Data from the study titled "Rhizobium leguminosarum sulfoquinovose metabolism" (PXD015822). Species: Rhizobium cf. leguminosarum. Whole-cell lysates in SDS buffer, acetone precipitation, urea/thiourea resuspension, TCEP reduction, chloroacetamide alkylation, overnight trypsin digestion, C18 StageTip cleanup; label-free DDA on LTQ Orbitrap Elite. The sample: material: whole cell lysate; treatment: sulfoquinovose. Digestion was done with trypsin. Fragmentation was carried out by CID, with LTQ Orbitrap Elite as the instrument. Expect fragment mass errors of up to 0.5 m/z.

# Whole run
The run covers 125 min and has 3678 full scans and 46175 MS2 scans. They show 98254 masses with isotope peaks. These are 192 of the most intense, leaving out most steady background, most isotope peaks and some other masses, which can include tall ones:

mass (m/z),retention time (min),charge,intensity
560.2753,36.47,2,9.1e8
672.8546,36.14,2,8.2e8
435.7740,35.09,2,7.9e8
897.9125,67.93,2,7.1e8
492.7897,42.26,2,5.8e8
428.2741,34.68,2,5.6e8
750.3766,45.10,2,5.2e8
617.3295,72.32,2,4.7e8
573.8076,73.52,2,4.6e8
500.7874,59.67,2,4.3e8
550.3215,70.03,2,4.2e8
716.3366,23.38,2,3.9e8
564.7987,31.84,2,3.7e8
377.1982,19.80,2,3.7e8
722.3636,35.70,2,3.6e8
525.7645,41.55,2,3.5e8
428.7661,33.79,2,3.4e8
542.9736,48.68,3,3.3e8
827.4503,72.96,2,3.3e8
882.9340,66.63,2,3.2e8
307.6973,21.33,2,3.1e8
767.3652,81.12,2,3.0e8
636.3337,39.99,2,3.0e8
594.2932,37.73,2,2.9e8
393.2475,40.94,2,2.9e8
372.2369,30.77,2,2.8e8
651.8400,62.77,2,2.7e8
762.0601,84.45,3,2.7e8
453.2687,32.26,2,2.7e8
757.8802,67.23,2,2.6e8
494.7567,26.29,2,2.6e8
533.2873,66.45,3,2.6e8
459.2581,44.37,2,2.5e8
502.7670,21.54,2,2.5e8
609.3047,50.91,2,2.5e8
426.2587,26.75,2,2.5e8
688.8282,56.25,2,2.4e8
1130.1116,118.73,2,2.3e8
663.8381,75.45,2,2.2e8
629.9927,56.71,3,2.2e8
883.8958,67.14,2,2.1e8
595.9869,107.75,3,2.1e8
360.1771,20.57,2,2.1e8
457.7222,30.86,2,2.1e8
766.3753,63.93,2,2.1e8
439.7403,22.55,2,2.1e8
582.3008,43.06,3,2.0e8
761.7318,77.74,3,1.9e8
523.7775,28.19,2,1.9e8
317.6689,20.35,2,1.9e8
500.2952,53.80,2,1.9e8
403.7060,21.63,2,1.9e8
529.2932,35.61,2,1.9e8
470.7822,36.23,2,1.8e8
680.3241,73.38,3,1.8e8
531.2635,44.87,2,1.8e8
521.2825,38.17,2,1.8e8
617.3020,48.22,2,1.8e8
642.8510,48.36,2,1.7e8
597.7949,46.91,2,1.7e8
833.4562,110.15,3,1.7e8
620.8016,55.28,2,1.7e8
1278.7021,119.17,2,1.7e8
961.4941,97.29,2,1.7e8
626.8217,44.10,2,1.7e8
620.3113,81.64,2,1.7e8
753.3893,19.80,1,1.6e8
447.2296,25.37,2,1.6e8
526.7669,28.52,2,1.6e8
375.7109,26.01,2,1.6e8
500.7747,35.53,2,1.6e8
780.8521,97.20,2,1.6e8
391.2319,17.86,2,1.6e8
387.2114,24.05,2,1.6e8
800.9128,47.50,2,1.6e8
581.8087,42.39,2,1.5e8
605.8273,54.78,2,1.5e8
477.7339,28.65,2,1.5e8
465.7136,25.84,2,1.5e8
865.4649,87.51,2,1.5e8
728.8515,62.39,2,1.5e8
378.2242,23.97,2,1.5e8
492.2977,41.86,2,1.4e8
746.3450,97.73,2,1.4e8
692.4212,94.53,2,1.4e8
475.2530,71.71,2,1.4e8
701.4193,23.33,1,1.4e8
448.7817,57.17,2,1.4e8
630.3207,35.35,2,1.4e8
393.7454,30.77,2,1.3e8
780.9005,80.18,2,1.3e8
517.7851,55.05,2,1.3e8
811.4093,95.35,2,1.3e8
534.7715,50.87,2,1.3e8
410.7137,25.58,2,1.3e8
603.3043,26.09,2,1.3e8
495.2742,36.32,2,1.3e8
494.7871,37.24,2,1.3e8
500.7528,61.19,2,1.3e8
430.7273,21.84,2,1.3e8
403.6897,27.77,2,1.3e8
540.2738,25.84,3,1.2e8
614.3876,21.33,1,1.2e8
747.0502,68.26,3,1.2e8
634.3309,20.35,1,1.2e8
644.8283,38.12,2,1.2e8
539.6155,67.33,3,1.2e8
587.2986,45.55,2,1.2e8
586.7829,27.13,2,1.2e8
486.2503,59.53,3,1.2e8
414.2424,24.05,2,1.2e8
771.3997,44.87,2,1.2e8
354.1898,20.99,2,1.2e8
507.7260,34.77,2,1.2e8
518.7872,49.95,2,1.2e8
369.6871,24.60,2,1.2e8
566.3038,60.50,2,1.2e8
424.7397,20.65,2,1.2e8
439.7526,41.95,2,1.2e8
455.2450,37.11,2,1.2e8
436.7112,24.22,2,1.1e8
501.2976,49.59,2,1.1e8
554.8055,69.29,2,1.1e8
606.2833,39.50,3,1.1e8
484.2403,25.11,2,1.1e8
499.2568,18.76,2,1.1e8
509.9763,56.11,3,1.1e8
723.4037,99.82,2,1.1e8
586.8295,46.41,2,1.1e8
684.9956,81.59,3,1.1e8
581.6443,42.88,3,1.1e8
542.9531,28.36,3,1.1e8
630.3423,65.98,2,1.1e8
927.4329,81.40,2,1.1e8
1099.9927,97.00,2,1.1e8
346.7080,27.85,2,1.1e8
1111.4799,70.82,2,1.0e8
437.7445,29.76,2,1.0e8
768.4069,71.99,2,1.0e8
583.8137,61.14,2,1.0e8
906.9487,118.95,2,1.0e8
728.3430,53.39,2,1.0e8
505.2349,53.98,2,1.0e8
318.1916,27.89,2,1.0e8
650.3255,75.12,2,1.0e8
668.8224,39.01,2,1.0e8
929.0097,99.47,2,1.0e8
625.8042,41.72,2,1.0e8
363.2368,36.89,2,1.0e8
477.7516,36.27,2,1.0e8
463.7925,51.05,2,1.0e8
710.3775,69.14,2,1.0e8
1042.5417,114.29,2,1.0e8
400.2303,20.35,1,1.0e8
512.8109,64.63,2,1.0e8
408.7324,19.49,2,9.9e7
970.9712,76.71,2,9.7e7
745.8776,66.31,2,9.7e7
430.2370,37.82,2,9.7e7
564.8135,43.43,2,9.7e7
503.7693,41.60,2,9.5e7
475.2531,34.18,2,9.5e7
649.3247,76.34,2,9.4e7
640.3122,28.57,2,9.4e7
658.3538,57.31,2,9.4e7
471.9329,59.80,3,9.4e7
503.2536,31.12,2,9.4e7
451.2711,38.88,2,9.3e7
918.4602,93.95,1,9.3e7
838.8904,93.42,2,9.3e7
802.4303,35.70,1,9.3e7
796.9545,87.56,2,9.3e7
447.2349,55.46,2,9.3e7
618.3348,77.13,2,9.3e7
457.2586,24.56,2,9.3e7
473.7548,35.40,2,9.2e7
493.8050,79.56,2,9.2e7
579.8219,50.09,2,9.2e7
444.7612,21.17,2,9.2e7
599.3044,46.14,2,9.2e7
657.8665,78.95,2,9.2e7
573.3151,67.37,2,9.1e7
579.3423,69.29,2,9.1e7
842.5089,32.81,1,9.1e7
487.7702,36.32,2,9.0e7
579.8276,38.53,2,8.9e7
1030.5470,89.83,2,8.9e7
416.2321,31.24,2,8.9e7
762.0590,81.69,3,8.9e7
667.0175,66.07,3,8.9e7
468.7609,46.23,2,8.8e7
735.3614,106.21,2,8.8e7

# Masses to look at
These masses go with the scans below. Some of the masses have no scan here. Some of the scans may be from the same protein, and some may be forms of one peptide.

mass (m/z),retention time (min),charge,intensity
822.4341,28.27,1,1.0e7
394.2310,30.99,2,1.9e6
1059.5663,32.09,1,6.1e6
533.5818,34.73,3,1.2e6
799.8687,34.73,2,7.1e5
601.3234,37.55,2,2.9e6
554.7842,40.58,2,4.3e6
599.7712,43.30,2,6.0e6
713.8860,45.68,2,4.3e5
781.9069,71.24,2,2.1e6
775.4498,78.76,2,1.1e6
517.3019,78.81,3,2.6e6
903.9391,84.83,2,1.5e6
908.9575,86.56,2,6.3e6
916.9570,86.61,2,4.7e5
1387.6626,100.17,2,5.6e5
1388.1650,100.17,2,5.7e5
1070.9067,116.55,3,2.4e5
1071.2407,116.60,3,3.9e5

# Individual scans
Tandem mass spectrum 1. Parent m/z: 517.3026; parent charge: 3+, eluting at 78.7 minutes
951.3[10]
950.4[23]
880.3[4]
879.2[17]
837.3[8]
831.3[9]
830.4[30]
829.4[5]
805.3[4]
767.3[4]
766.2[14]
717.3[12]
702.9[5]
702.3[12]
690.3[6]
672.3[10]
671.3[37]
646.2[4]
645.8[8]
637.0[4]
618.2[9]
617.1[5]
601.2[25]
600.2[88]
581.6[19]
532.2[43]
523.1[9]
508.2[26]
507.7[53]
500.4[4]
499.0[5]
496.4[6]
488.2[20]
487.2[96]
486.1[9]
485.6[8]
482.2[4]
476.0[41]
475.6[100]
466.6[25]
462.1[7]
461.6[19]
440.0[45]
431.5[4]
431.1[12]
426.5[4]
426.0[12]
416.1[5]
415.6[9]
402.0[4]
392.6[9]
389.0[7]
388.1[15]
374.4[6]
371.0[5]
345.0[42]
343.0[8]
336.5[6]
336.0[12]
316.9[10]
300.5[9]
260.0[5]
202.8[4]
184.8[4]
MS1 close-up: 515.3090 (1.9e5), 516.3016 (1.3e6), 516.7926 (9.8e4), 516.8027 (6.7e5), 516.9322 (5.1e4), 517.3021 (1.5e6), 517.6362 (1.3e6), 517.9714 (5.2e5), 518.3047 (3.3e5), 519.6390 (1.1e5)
Proposed sequence: GLEHLSELALVQLK
Assignment confidence: secure, 99%
Marked peaks:
260.0 → y2
388.1 → y3
487.2 → y4
600.2 → y5
300.5 → y5(2+)
671.3 → y6
336.0 → y6(2+)
392.6 → y7(2+)
690.3 → y12(2+)
766.2 → b7
879.2 → b8
440.0 → b8(2+)
950.4 → b9
475.6 → b9(2+)
532.2 → b10(2+)
581.6 → b11(2+)
645.8 → b12(2+)
702.3 → b13(2+)
431.1 → b8-H2O(2+)
466.6 → b9-H2O(2+)
488.2 → y4 13C
601.2 → y5 13C
672.3 → y6 13C
767.3 → b7 13C
880.3 → b8 13C
951.3 → b9 13C

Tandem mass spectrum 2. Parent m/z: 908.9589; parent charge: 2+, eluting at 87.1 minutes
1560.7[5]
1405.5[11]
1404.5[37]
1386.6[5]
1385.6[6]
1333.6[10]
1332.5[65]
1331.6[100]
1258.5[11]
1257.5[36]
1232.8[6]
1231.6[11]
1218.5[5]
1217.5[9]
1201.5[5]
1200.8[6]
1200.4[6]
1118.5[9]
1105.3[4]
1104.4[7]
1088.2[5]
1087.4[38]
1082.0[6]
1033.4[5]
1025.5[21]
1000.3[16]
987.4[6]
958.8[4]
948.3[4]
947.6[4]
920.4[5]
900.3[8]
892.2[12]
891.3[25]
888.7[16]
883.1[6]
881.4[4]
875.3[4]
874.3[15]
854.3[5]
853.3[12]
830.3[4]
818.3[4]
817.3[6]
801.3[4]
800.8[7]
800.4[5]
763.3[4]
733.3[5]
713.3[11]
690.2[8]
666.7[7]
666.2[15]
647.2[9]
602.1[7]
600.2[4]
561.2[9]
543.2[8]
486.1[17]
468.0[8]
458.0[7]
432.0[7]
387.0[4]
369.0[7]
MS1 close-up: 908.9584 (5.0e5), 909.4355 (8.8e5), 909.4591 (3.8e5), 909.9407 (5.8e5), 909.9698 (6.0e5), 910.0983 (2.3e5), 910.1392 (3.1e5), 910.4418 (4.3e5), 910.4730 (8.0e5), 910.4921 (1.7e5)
Proposed sequence: SELGVPETLSAMGIAADR
Assignment confidence: probable, 90%
Marked peaks:
432.0 → y4
602.1 → y6
733.3 → y7
891.3 → y9
1331.6 → y13
666.2 → y13(2+)
387.0 → b4
486.1 → b5
1385.6 → b14
874.3 → y9-NH3
987.4 → y10-NH3
1217.5 → y12-NH3
369.0 → b4-H2O
468.0 → b5-H2O
875.3 → y9-NH3 13C
892.2 → y9 13C
1218.5 → y12-NH3 13C
1332.5 → y13 13C
1386.6 → b14 13C

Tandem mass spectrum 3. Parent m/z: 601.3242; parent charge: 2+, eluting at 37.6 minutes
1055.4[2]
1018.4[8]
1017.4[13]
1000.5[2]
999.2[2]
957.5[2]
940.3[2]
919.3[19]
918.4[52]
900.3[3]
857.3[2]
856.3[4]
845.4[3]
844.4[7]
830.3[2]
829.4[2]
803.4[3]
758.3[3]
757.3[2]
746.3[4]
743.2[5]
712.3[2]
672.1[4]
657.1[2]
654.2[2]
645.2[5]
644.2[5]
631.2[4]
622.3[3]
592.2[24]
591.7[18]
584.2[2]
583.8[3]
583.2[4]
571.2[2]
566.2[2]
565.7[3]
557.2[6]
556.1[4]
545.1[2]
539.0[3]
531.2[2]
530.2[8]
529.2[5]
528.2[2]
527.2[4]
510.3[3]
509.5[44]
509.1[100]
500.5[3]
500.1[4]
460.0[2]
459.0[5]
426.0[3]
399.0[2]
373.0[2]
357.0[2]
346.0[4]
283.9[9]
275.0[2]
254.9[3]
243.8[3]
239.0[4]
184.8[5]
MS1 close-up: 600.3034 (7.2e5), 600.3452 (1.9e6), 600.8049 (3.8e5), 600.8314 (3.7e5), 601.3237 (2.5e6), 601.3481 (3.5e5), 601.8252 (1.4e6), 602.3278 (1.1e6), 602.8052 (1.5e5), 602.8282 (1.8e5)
Proposed sequence: ALVN(+0.98)GDTALAQK
Assignment confidence: secure, 99%
Marked peaks:
275.0 → y2
346.0 → y3
530.2 → y5
631.2 → y6
746.3 → y7
803.4 → y8
918.4 → y9
1017.4 → y10
509.1 → y10(2+)
565.7 → y11(2+)
283.9 → b3
571.2 → b6
672.1 → b7
743.2 → b8
856.3 → b9
1055.4 → b11
900.3 → y9-H2O
654.2 → b7-H2O
644.2 → a7
592.2 → p-H2O(2+)
531.2 → y5 13C
857.3 → b9 13C
919.3 → y9 13C
1018.4 → y10 13C

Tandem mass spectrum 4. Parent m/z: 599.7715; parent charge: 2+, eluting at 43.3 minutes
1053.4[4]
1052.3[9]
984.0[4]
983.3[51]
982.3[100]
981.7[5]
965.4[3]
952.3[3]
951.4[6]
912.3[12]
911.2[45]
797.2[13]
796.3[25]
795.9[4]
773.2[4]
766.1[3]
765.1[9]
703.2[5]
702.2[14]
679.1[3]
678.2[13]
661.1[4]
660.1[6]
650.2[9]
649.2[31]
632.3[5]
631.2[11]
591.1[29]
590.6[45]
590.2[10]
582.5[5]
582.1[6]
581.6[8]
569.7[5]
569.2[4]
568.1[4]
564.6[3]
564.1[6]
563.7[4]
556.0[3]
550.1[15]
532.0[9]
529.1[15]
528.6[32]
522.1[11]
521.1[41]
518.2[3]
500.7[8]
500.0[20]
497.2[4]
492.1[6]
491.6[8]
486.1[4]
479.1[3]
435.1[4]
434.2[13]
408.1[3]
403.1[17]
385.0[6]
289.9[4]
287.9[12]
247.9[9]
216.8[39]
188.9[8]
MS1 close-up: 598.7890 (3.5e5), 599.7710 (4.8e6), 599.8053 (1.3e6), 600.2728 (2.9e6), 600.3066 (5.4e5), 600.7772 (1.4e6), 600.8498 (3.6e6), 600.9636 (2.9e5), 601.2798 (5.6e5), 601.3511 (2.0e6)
Proposed sequence: unassigned

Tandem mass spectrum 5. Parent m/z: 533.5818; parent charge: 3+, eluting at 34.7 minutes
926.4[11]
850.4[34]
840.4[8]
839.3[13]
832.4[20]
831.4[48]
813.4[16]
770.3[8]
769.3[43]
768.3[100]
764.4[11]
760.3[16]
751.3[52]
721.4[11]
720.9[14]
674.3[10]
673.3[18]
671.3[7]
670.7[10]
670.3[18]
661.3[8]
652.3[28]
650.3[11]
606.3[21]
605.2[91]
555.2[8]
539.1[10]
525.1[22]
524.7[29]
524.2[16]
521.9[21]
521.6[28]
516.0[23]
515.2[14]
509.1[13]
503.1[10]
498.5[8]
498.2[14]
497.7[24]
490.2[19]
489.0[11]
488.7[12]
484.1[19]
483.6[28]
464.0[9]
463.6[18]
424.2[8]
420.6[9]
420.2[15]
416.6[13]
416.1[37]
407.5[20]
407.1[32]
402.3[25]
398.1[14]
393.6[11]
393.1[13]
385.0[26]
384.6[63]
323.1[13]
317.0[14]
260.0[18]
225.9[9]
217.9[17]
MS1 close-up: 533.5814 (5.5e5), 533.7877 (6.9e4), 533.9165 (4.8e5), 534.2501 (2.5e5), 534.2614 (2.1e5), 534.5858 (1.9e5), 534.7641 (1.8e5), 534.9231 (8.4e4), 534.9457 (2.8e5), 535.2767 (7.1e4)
Proposed sequence: ASTHIYSAYDDDLK
Assignment confidence: secure, 99%
Marked peaks:
490.2 → y4
605.2 → y5
768.3 → y6
384.6 → y6(2+)
839.3 → y7
420.2 → y7(2+)
926.4 → y8
463.6 → y8(2+)
720.9 → y12(2+)
764.4 → y13(2+)
673.3 → b6
760.3 → b7
831.4 → b8
416.1 → b8(2+)
497.7 → b9(2+)
555.2 → b10(2+)
407.1 → b8-H2O(2+)
260.0 → b3 or y2
670.3 → y11(2+) or b12(2+)
606.3 → y5 13C
674.3 → b6 13C
769.3 → y6 13C
832.4 → b8 13C
840.4 → y7 13C

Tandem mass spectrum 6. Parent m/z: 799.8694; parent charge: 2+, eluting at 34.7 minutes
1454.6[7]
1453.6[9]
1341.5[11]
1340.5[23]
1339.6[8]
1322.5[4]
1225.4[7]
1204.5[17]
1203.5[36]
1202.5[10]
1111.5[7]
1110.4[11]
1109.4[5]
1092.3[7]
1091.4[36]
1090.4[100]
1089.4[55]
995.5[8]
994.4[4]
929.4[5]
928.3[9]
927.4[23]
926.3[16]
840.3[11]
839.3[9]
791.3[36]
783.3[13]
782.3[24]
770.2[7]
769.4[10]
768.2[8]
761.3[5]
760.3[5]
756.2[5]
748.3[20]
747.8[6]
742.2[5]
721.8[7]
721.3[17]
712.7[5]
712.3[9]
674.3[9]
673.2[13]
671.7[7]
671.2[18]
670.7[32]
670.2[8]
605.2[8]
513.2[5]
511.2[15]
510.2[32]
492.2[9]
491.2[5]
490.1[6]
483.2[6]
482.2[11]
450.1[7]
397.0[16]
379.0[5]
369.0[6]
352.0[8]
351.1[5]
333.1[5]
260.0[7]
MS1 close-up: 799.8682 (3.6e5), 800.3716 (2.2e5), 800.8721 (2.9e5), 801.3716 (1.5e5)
The same neutral mass as scan 5, in a different charge state and at about the same time. The peaks in common include scan 5's b6, b7, y4, y5, y6, y7, y8 and y12(2+).
Proposed sequence: ASTHIYSAYDDDLK
Assignment confidence: secure, 99%
Marked peaks:
490.1 → y4
605.2 → y5
768.2 → y6
839.3 → y7
926.3 → y8
1089.4 → y9
1202.5 → y10
1339.6 → y11
721.3 → y12(2+)
260.0 → b3
397.0 → b4
510.2 → b5
673.2 → b6
760.3 → b7
994.4 → b9
1109.4 → b10
1322.5 → y11-NH3
379.0 → b4-H2O
492.2 → b5-H2O
742.2 → b7-H2O
369.0 → a4
482.2 → a5
670.2 → y11(2+) or b12(2+)
791.3 → p-H2O(2+)

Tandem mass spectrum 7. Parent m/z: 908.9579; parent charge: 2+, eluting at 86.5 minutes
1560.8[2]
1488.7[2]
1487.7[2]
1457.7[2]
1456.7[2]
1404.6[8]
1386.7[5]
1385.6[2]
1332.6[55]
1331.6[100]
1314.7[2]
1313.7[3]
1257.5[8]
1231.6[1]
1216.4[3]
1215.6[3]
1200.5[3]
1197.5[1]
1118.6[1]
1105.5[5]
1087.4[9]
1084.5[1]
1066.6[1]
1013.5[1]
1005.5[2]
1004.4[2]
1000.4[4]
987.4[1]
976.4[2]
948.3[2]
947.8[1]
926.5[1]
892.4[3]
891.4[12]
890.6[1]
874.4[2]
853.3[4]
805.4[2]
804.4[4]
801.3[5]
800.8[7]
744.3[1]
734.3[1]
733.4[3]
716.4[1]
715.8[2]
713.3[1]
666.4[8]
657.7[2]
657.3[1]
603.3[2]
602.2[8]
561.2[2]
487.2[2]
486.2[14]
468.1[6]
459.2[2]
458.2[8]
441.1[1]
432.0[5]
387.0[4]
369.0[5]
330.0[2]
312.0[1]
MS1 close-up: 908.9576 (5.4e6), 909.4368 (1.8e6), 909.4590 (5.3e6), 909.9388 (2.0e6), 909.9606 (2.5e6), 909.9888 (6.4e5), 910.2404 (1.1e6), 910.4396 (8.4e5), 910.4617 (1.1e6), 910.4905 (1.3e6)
The same precursor as scan 2. Recurring here: scan 2's b4, b5, b14, y6, y7, y9, y13 and y13(2+).
Proposed sequence: SELGVPETLSAMGIAADR
Assignment confidence: secure, 99%
Marked peaks:
602.2 → y6
733.4 → y7
804.4 → y8
891.4 → y9
1004.4 → y10
1105.5 → y11
1331.6 → y13
666.4 → y13(2+)
715.8 → y14(2+)
800.8 → y16(2+)
387.0 → b4
486.2 → b5
926.5 → b9
1013.5 → b10
1084.5 → b11
1215.6 → b12
1385.6 → b14
1456.7 → b15
1087.4 → y11-H2O
1313.7 → y13-H2O
369.0 → b4-H2O
468.1 → b5-H2O
458.2 → a5
487.2 → b5 13C
603.3 → y6 13C
734.3 → y7 13C
805.4 → y8 13C
892.4 → y9 13C
1005.5 → y10 13C
1216.4 → b12 13C
1314.7 → y13-H2O 13C
1332.6 → y13 13C

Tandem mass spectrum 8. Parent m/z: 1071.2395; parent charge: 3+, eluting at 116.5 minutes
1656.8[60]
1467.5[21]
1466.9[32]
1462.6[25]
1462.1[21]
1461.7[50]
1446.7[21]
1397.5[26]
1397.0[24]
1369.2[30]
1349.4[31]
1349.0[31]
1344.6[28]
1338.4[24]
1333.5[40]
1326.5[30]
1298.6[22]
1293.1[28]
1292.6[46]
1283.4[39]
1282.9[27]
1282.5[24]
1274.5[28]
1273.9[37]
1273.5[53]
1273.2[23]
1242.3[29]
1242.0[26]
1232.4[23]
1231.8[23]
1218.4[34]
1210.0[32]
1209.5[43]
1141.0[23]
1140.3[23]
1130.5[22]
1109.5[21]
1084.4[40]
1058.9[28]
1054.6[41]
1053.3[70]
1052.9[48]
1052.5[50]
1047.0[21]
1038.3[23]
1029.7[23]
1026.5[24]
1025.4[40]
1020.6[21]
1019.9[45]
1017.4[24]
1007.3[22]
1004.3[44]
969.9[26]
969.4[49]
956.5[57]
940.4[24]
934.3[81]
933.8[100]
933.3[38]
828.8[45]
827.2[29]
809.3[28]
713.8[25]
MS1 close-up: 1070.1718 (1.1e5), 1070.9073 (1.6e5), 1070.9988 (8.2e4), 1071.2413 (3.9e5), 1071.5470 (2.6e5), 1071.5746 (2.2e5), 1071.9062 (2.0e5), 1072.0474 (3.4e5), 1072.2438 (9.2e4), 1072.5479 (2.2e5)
Proposed sequence: DALTILTTTLETAPDDLKPAIQADISTINR as its M+1 isotope
Assignment confidence: probable, 90%
Marked peaks:
1017.4 → y9
1130.5 → y10
1298.6 → y12
933.8 → y17(2+)
969.4 → y18(2+)
1019.9 → y19(2+)
1084.4 → y20(2+)
1141.0 → y21(2+)
1242.3 → y23(2+)
828.8 → y23(3+)
1292.6 → y24(2+)
1349.0 → y25(2+)
1273.5 → b12
1344.6 → b13
1461.7 → b28(2+)

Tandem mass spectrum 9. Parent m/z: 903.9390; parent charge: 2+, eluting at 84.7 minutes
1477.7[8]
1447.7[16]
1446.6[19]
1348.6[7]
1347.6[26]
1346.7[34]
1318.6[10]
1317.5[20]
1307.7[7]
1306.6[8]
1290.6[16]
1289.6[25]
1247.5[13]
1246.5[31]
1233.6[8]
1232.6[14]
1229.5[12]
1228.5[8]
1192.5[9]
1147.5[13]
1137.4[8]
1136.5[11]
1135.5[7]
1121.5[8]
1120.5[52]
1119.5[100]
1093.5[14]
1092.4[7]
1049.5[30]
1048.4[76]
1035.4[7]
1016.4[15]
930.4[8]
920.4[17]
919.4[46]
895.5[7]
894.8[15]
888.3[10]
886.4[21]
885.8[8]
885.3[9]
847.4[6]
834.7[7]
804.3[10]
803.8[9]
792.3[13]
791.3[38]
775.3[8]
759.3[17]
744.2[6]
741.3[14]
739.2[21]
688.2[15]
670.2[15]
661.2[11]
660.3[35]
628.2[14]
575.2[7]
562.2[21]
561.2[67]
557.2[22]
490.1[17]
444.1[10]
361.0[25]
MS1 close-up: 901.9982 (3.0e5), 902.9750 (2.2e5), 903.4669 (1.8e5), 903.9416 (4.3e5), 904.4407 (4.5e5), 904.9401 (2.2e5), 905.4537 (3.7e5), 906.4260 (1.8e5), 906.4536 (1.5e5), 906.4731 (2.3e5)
Proposed sequence: ISEMGGLAEQMVAESVR
Assignment confidence: secure, 98%
Marked peaks:
361.0 → y3
490.1 → y4
561.2 → y5
660.3 → y6
791.3 → y7
919.4 → y8
1048.4 → y9
1119.5 → y10
1232.6 → y11
1289.6 → y12
1346.7 → y13
1477.7 → y14
739.2 → y14(2+)
804.3 → y15(2+)
847.4 → y16(2+)
575.2 → b6
688.2 → b7
759.3 → b8
888.3 → b9
1016.4 → b10
1147.5 → b11
1246.5 → b12
1317.5 → b13
1446.6 → b14
557.2 → b6-H2O
670.2 → b7-H2O
741.3 → b8-H2O
1228.5 → b12-H2O
1229.5 → b12-NH3
894.8 → p-H2O(2+)
562.2 → y5 13C
661.2 → y6 13C
792.3 → y7 13C
920.4 → y8 13C
1049.5 → y9 13C
1120.5 → y10 13C
1233.6 → y11 13C
1247.5 → b12 13C
1290.6 → y12 13C
1318.6 → b13 13C
1347.6 → y13 13C
1447.7 → b14 13C

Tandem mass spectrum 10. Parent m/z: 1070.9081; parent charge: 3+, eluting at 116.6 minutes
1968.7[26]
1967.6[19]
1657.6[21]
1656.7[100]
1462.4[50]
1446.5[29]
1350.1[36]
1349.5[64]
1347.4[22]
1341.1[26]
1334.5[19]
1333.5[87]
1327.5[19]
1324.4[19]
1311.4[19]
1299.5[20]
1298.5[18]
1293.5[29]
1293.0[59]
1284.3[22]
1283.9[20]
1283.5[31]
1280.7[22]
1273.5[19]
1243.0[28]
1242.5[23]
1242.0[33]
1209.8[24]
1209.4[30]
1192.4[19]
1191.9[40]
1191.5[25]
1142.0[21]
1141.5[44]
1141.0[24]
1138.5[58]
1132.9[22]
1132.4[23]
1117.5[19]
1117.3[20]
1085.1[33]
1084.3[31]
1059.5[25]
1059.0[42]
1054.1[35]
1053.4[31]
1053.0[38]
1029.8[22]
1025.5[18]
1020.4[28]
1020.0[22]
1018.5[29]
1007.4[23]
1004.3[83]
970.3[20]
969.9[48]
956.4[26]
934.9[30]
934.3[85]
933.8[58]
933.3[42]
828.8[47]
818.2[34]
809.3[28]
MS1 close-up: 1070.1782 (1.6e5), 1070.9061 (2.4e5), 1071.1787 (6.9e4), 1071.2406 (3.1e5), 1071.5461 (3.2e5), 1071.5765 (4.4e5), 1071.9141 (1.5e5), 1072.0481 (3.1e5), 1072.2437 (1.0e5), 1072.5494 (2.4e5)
Proposed sequence: DALTILTTTLETAPDDLKPAIQADISTINR
Assignment confidence: probable, 90%
Marked peaks:
818.2 → y7
1298.5 → y12
934.3 → y17(2+)
969.9 → y18(2+)
1020.4 → y19(2+)
1084.3 → y20(2+)
1141.5 → y21(2+)
1191.9 → y22(2+)
1242.0 → y23(2+)
828.8 → y23(3+)
1293.0 → y24(2+)
1349.5 → y25(2+)
1273.5 → b12
1311.4 → b25(2+)
1280.7 → y12-H2O
1025.5 → b10-H2O

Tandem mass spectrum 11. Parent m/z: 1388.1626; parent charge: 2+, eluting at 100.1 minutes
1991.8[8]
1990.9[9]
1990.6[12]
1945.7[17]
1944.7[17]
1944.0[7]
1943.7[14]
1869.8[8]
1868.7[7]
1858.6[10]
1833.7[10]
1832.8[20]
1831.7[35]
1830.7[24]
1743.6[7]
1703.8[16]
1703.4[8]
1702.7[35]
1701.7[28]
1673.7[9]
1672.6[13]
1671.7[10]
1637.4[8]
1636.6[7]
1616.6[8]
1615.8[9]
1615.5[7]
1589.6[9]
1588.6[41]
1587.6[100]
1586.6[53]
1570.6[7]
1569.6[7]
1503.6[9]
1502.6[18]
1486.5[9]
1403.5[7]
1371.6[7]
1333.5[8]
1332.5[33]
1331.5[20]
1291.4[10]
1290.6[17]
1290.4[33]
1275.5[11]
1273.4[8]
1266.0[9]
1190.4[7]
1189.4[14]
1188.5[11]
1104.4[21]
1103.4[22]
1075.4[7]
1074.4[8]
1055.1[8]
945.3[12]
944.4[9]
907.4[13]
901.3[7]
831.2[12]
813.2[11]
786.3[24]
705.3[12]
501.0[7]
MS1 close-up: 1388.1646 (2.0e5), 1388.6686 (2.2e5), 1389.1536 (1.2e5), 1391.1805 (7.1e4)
Proposed sequence: IDELSAMAIEDPSAGGN(+0.98)PVAMTLENTK
Assignment confidence: probable, 85%
Marked peaks:
705.3 → y6
907.4 → y8
1103.4 → y10
1275.5 → y12
1332.5 → y13
1403.5 → y14
1587.6 → y16
1702.7 → y17
1831.7 → y18
1944.7 → y19
1331.5 → y26(2+)
831.2 → b8
944.4 → b9
1188.5 → b11
1672.6 → b17
1868.7 → b19
1569.6 → y16-H2O
813.2 → b8-H2O
1333.5 → y13 13C
1588.6 → y16 13C
1673.7 → b17 13C
1832.8 → y18 13C
1869.8 → b19 13C
1945.7 → y19 13C

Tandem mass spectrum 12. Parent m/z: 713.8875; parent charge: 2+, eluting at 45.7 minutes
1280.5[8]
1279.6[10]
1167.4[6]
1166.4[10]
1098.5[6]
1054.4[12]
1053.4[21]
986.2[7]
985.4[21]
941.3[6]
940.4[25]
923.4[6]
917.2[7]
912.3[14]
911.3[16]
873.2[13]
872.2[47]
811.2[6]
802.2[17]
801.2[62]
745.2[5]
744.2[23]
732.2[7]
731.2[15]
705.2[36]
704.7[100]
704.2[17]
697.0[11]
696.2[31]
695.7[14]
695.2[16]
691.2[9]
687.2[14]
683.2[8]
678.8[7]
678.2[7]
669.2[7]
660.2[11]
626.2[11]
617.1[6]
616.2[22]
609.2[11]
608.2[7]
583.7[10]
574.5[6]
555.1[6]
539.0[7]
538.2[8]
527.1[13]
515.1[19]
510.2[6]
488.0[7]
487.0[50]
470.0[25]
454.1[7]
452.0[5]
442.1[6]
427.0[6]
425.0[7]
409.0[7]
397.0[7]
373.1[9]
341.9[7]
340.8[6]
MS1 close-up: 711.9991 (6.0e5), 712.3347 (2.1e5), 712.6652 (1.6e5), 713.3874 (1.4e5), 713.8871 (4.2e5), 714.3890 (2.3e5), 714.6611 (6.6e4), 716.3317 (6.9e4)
Proposed sequence: QSLLLAGGAEPTNR
Assignment confidence: secure, 99%
Marked peaks:
487.0 → y4
616.2 → y5
687.2 → y6
744.2 → y7
801.2 → y8
872.2 → y9
985.4 → y10
1098.5 → y11
442.1 → b4
555.1 → b5
626.2 → b6
683.2 → b7
811.2 → b9
940.4 → b10
470.0 → y4-NH3
669.2 → y6-H2O
425.0 → b4-NH3
538.2 → b5-NH3
608.2 → b6-H2O
609.2 → b6-NH3
923.4 → b10-NH3
373.1 → y3-NH3 or y7(2+)
704.7 → p-H2O(2+)
488.0 → y4 13C
617.1 → y5 13C
745.2 → y7 13C
802.2 → y8 13C
873.2 → y9 13C
941.3 → b10 13C
986.2 → y10 13C

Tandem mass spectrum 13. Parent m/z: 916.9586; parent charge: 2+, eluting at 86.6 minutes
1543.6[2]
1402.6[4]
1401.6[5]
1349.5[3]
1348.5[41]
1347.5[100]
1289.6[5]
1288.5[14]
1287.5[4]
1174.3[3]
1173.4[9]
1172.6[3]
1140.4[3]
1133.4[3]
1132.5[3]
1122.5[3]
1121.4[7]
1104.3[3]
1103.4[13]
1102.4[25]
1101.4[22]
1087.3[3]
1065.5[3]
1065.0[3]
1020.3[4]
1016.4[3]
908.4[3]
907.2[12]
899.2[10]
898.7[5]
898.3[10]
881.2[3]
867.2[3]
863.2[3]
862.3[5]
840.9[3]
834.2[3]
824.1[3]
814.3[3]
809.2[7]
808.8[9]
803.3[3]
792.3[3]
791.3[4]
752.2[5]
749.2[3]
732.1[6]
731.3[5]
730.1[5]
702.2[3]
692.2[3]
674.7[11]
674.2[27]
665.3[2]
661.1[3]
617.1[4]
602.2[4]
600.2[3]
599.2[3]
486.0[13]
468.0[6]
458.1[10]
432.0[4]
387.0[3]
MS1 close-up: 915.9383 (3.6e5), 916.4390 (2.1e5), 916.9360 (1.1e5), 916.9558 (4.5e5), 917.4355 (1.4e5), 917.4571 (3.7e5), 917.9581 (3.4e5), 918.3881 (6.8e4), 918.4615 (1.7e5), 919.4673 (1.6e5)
Relative to scan 2, this peptide measures about 16.00 Da heavier. Recurring here: that scan's b4, b5, y4 and y6. Shifted by that mass, divided by the ion's charge: that scan's b14 to 1401.6, y7 to 749.2, y9 to 907.2, y13 to 1347.5, y13(2+) to 674.2.
Proposed sequence: SELGVPETLSAM(+15.99)GIAADR
Assignment confidence: secure, 99%
Marked peaks:
432.0 → y4
602.2 → y6
749.2 → y7
907.2 → y9
1020.3 → y10
1121.4 → y11
1347.5 → y13
674.2 → y13(2+)
808.8 → y16(2+)
387.0 → b4
486.0 → b5
1288.5 → b13
1401.6 → b14
1543.6 → b16
803.3 → y8-NH3
458.1 → a5
898.3 → a9
1122.5 → y11 13C
1289.6 → b13 13C
1348.5 → y13 13C
1402.6 → b14 13C

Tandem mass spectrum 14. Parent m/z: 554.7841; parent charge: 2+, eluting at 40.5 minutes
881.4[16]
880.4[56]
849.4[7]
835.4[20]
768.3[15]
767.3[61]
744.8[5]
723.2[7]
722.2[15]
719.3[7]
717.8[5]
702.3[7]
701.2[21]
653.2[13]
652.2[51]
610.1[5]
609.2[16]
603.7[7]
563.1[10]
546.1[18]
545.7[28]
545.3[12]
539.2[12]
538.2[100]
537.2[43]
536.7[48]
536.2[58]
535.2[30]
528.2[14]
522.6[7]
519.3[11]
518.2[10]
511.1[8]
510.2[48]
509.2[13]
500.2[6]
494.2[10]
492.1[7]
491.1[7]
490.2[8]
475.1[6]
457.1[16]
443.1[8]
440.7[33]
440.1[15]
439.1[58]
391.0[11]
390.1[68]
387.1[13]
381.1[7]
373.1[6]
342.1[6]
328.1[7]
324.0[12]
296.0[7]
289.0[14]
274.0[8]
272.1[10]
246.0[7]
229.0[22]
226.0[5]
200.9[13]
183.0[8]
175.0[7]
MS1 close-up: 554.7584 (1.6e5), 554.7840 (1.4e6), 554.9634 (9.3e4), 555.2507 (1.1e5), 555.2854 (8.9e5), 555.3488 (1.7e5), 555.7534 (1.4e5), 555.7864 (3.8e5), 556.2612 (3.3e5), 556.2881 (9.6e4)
Proposed sequence: EVLDVYTNR
Assignment confidence: secure, 99%
Marked peaks:
175.0 → y1
289.0 → y2
390.1 → y3
652.2 → y5
767.3 → y6
880.4 → y7
440.7 → y7(2+)
490.2 → y8(2+)
229.0 → b2
342.1 → b3
457.1 → b4
719.3 → b6
272.1 → y2-NH3
373.1 → y3-NH3
324.0 → b3-H2O
439.1 → b4-H2O
538.2 → b5-H2O
701.2 → b6-H2O
528.2 → a5
545.7 → p-H2O(2+)
391.0 → y3 13C
440.1 → b4-H2O 13C
539.2 → b5-H2O 13C
653.2 → y5 13C
768.3 → y6 13C
881.4 → y7 13C

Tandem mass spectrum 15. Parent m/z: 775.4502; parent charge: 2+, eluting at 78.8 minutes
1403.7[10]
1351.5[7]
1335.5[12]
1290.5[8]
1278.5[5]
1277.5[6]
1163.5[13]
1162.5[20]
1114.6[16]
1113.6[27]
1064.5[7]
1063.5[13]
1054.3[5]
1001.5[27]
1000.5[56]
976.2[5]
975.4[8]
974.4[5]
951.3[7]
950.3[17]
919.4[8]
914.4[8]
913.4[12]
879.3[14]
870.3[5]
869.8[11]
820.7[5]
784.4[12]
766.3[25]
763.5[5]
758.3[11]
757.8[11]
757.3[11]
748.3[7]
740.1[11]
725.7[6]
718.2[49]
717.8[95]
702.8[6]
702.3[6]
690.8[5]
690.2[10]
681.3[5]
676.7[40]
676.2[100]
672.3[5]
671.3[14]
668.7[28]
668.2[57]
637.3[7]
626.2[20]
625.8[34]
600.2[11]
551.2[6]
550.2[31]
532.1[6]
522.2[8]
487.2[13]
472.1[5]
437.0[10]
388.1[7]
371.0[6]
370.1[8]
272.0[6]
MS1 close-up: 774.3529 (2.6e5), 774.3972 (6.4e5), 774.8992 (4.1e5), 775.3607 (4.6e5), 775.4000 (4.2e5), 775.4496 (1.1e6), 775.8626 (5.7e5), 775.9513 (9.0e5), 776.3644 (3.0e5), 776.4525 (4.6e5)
The same neutral mass as scan 1, at another charge and at about the same time. Recurring here: that scan's b8, b9, b13(2+), y3, y4, y5, y6 and y12(2+).
Proposed sequence: GLEHLSELALVQLK
Assignment confidence: secure, 99%
Marked peaks:
388.1 → y3
487.2 → y4
600.2 → y5
671.3 → y6
784.4 → y7
913.4 → y8
1000.5 → y9
1113.6 → y10
625.8 → y11(2+)
690.2 → y12(2+)
437.0 → b4
550.2 → b5
637.3 → b6
879.3 → b8
950.3 → b9
1063.5 → b10
1162.5 → b11
1290.5 → b12
1403.7 → b13
702.3 → b13(2+)
370.1 → y3-H2O
681.3 → y12-H2O(2+)
532.1 → b5-H2O
748.3 → b7-H2O
272.0 → a3
522.2 → a5
551.2 → b5 13C
672.3 → y6 13C
914.4 → y8 13C
951.3 → b9 13C
1001.5 → y9 13C
1064.5 → b10 13C
1114.6 → y10 13C
1163.5 → b11 13C

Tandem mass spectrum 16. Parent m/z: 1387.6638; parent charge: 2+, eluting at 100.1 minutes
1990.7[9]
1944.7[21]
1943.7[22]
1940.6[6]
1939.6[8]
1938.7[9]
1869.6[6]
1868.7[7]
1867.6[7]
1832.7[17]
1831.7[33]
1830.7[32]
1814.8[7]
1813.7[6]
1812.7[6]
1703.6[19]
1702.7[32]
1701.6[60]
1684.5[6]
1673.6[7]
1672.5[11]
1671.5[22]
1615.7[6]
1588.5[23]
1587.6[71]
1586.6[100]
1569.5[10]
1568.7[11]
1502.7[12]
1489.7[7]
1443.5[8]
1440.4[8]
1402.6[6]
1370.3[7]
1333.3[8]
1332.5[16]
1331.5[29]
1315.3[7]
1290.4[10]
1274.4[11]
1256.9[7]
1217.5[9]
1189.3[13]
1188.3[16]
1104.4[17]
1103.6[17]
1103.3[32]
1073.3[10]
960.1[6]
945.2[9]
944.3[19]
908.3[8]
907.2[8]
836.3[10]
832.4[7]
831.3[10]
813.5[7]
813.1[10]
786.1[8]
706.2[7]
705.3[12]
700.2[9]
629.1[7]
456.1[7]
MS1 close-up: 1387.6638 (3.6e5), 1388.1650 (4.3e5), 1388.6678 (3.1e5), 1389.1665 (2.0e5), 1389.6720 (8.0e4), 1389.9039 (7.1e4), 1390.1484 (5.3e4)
Relative to scan 11, this peptide measures about 1.00 Da lighter. Recurring here: scan 11's b8, b9, b11, y6, y8 and y10.
Proposed sequence: IDELSAMAIEDPSAGGNPVAMTLENTK
Assignment confidence: secure, 99%
Marked peaks:
705.3 → y6
836.3 → y7
907.2 → y8
1103.3 → y10
1217.5 → y11
1274.4 → y12
1331.5 → y13
1402.6 → y14
1489.7 → y15
1586.6 → y16
1701.6 → y17
1830.7 → y18
1943.7 → y19
629.1 → b6
831.3 → b8
944.3 → b9
1073.3 → b10
1188.3 → b11
1443.5 → b14
1671.5 → b17
1867.6 → b19
1938.7 → b20
1569.5 → y16-NH3
1684.5 → y17-NH3
1812.7 → y18-H2O
813.1 → b8-H2O
706.2 → y6 13C
832.4 → b8 13C
945.2 → b9 13C
1189.3 → b11 13C
1332.5 → y13 13C
1587.6 → y16 13C
1672.5 → b17 13C
1702.7 → y17 13C
1831.7 → y18 13C
1868.7 → b19 13C
1939.6 → b20 13C
1944.7 → y19 13C

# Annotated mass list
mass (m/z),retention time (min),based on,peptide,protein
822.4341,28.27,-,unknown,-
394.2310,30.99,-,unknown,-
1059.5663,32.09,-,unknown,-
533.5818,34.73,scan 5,ASTHIYSAYDDDLK,phoU
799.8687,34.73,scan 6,ASTHIYSAYDDDLK,phoU
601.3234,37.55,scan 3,ALVN(+0.98)GDTALAQK,phoU
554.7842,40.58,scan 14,EVLDVYTNR,phoU
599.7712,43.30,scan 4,unknown,-
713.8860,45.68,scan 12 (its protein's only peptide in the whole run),QSLLLAGGAEPTNR,Bacterial sensory transduction regulator family protein (A0A154IAW8) (rests on one peptide)
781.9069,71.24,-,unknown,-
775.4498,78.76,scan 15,GLEHLSELALVQLK,phoU
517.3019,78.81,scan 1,GLEHLSELALVQLK,phoU
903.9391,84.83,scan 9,ISEMGGLAEQMVAESVR,phoU
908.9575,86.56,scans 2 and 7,SELGVPETLSAMGIAADR,Alcohol dehydrogenase 2 (A0A179BWW1)
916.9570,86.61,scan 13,SELGVPETLSAM(+15.99)GIAADR,Alcohol dehydrogenase 2 (A0A179BWW1)
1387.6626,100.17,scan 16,IDELSAMAIEDPSAGGNPVAMTLENTK,Alcohol dehydrogenase 2 (A0A179BWW1)
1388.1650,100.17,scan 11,IDELSAMAIEDPSAGGN(+0.98)PVAMTLENTK,Alcohol dehydrogenase 2 (A0A179BWW1)
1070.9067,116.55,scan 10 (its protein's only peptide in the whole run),DALTILTTTLETAPDDLKPAIQADISTINR,Urea transport system permease protein (A0A7W9ZXL9) (rests on one peptide)
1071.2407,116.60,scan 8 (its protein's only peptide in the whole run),DALTILTTTLETAPDDLKPAIQADISTINR as its M+1 isotope,Urea transport system permease protein (A0A7W9ZXL9) (rests on one peptide)

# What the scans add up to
- Scans 1, 3, 5, 6, 9, 14 and 15: 5 peptides of Phosphate-specific transport system accessory protein PhoU (phoU, A0A7Y2RBU7, Rhizobium laguerreae). These scans cover residues 2-15, 21-49 and 124-146 of its 237 residues.
- Scans 2, 7, 11, 13 and 16: 2 peptides of Alcohol dehydrogenase 2 (A4U53_14870, A0A179BWW1, Rhizobium leguminosarum). These scans cover residues 332-376 of its 383 residues.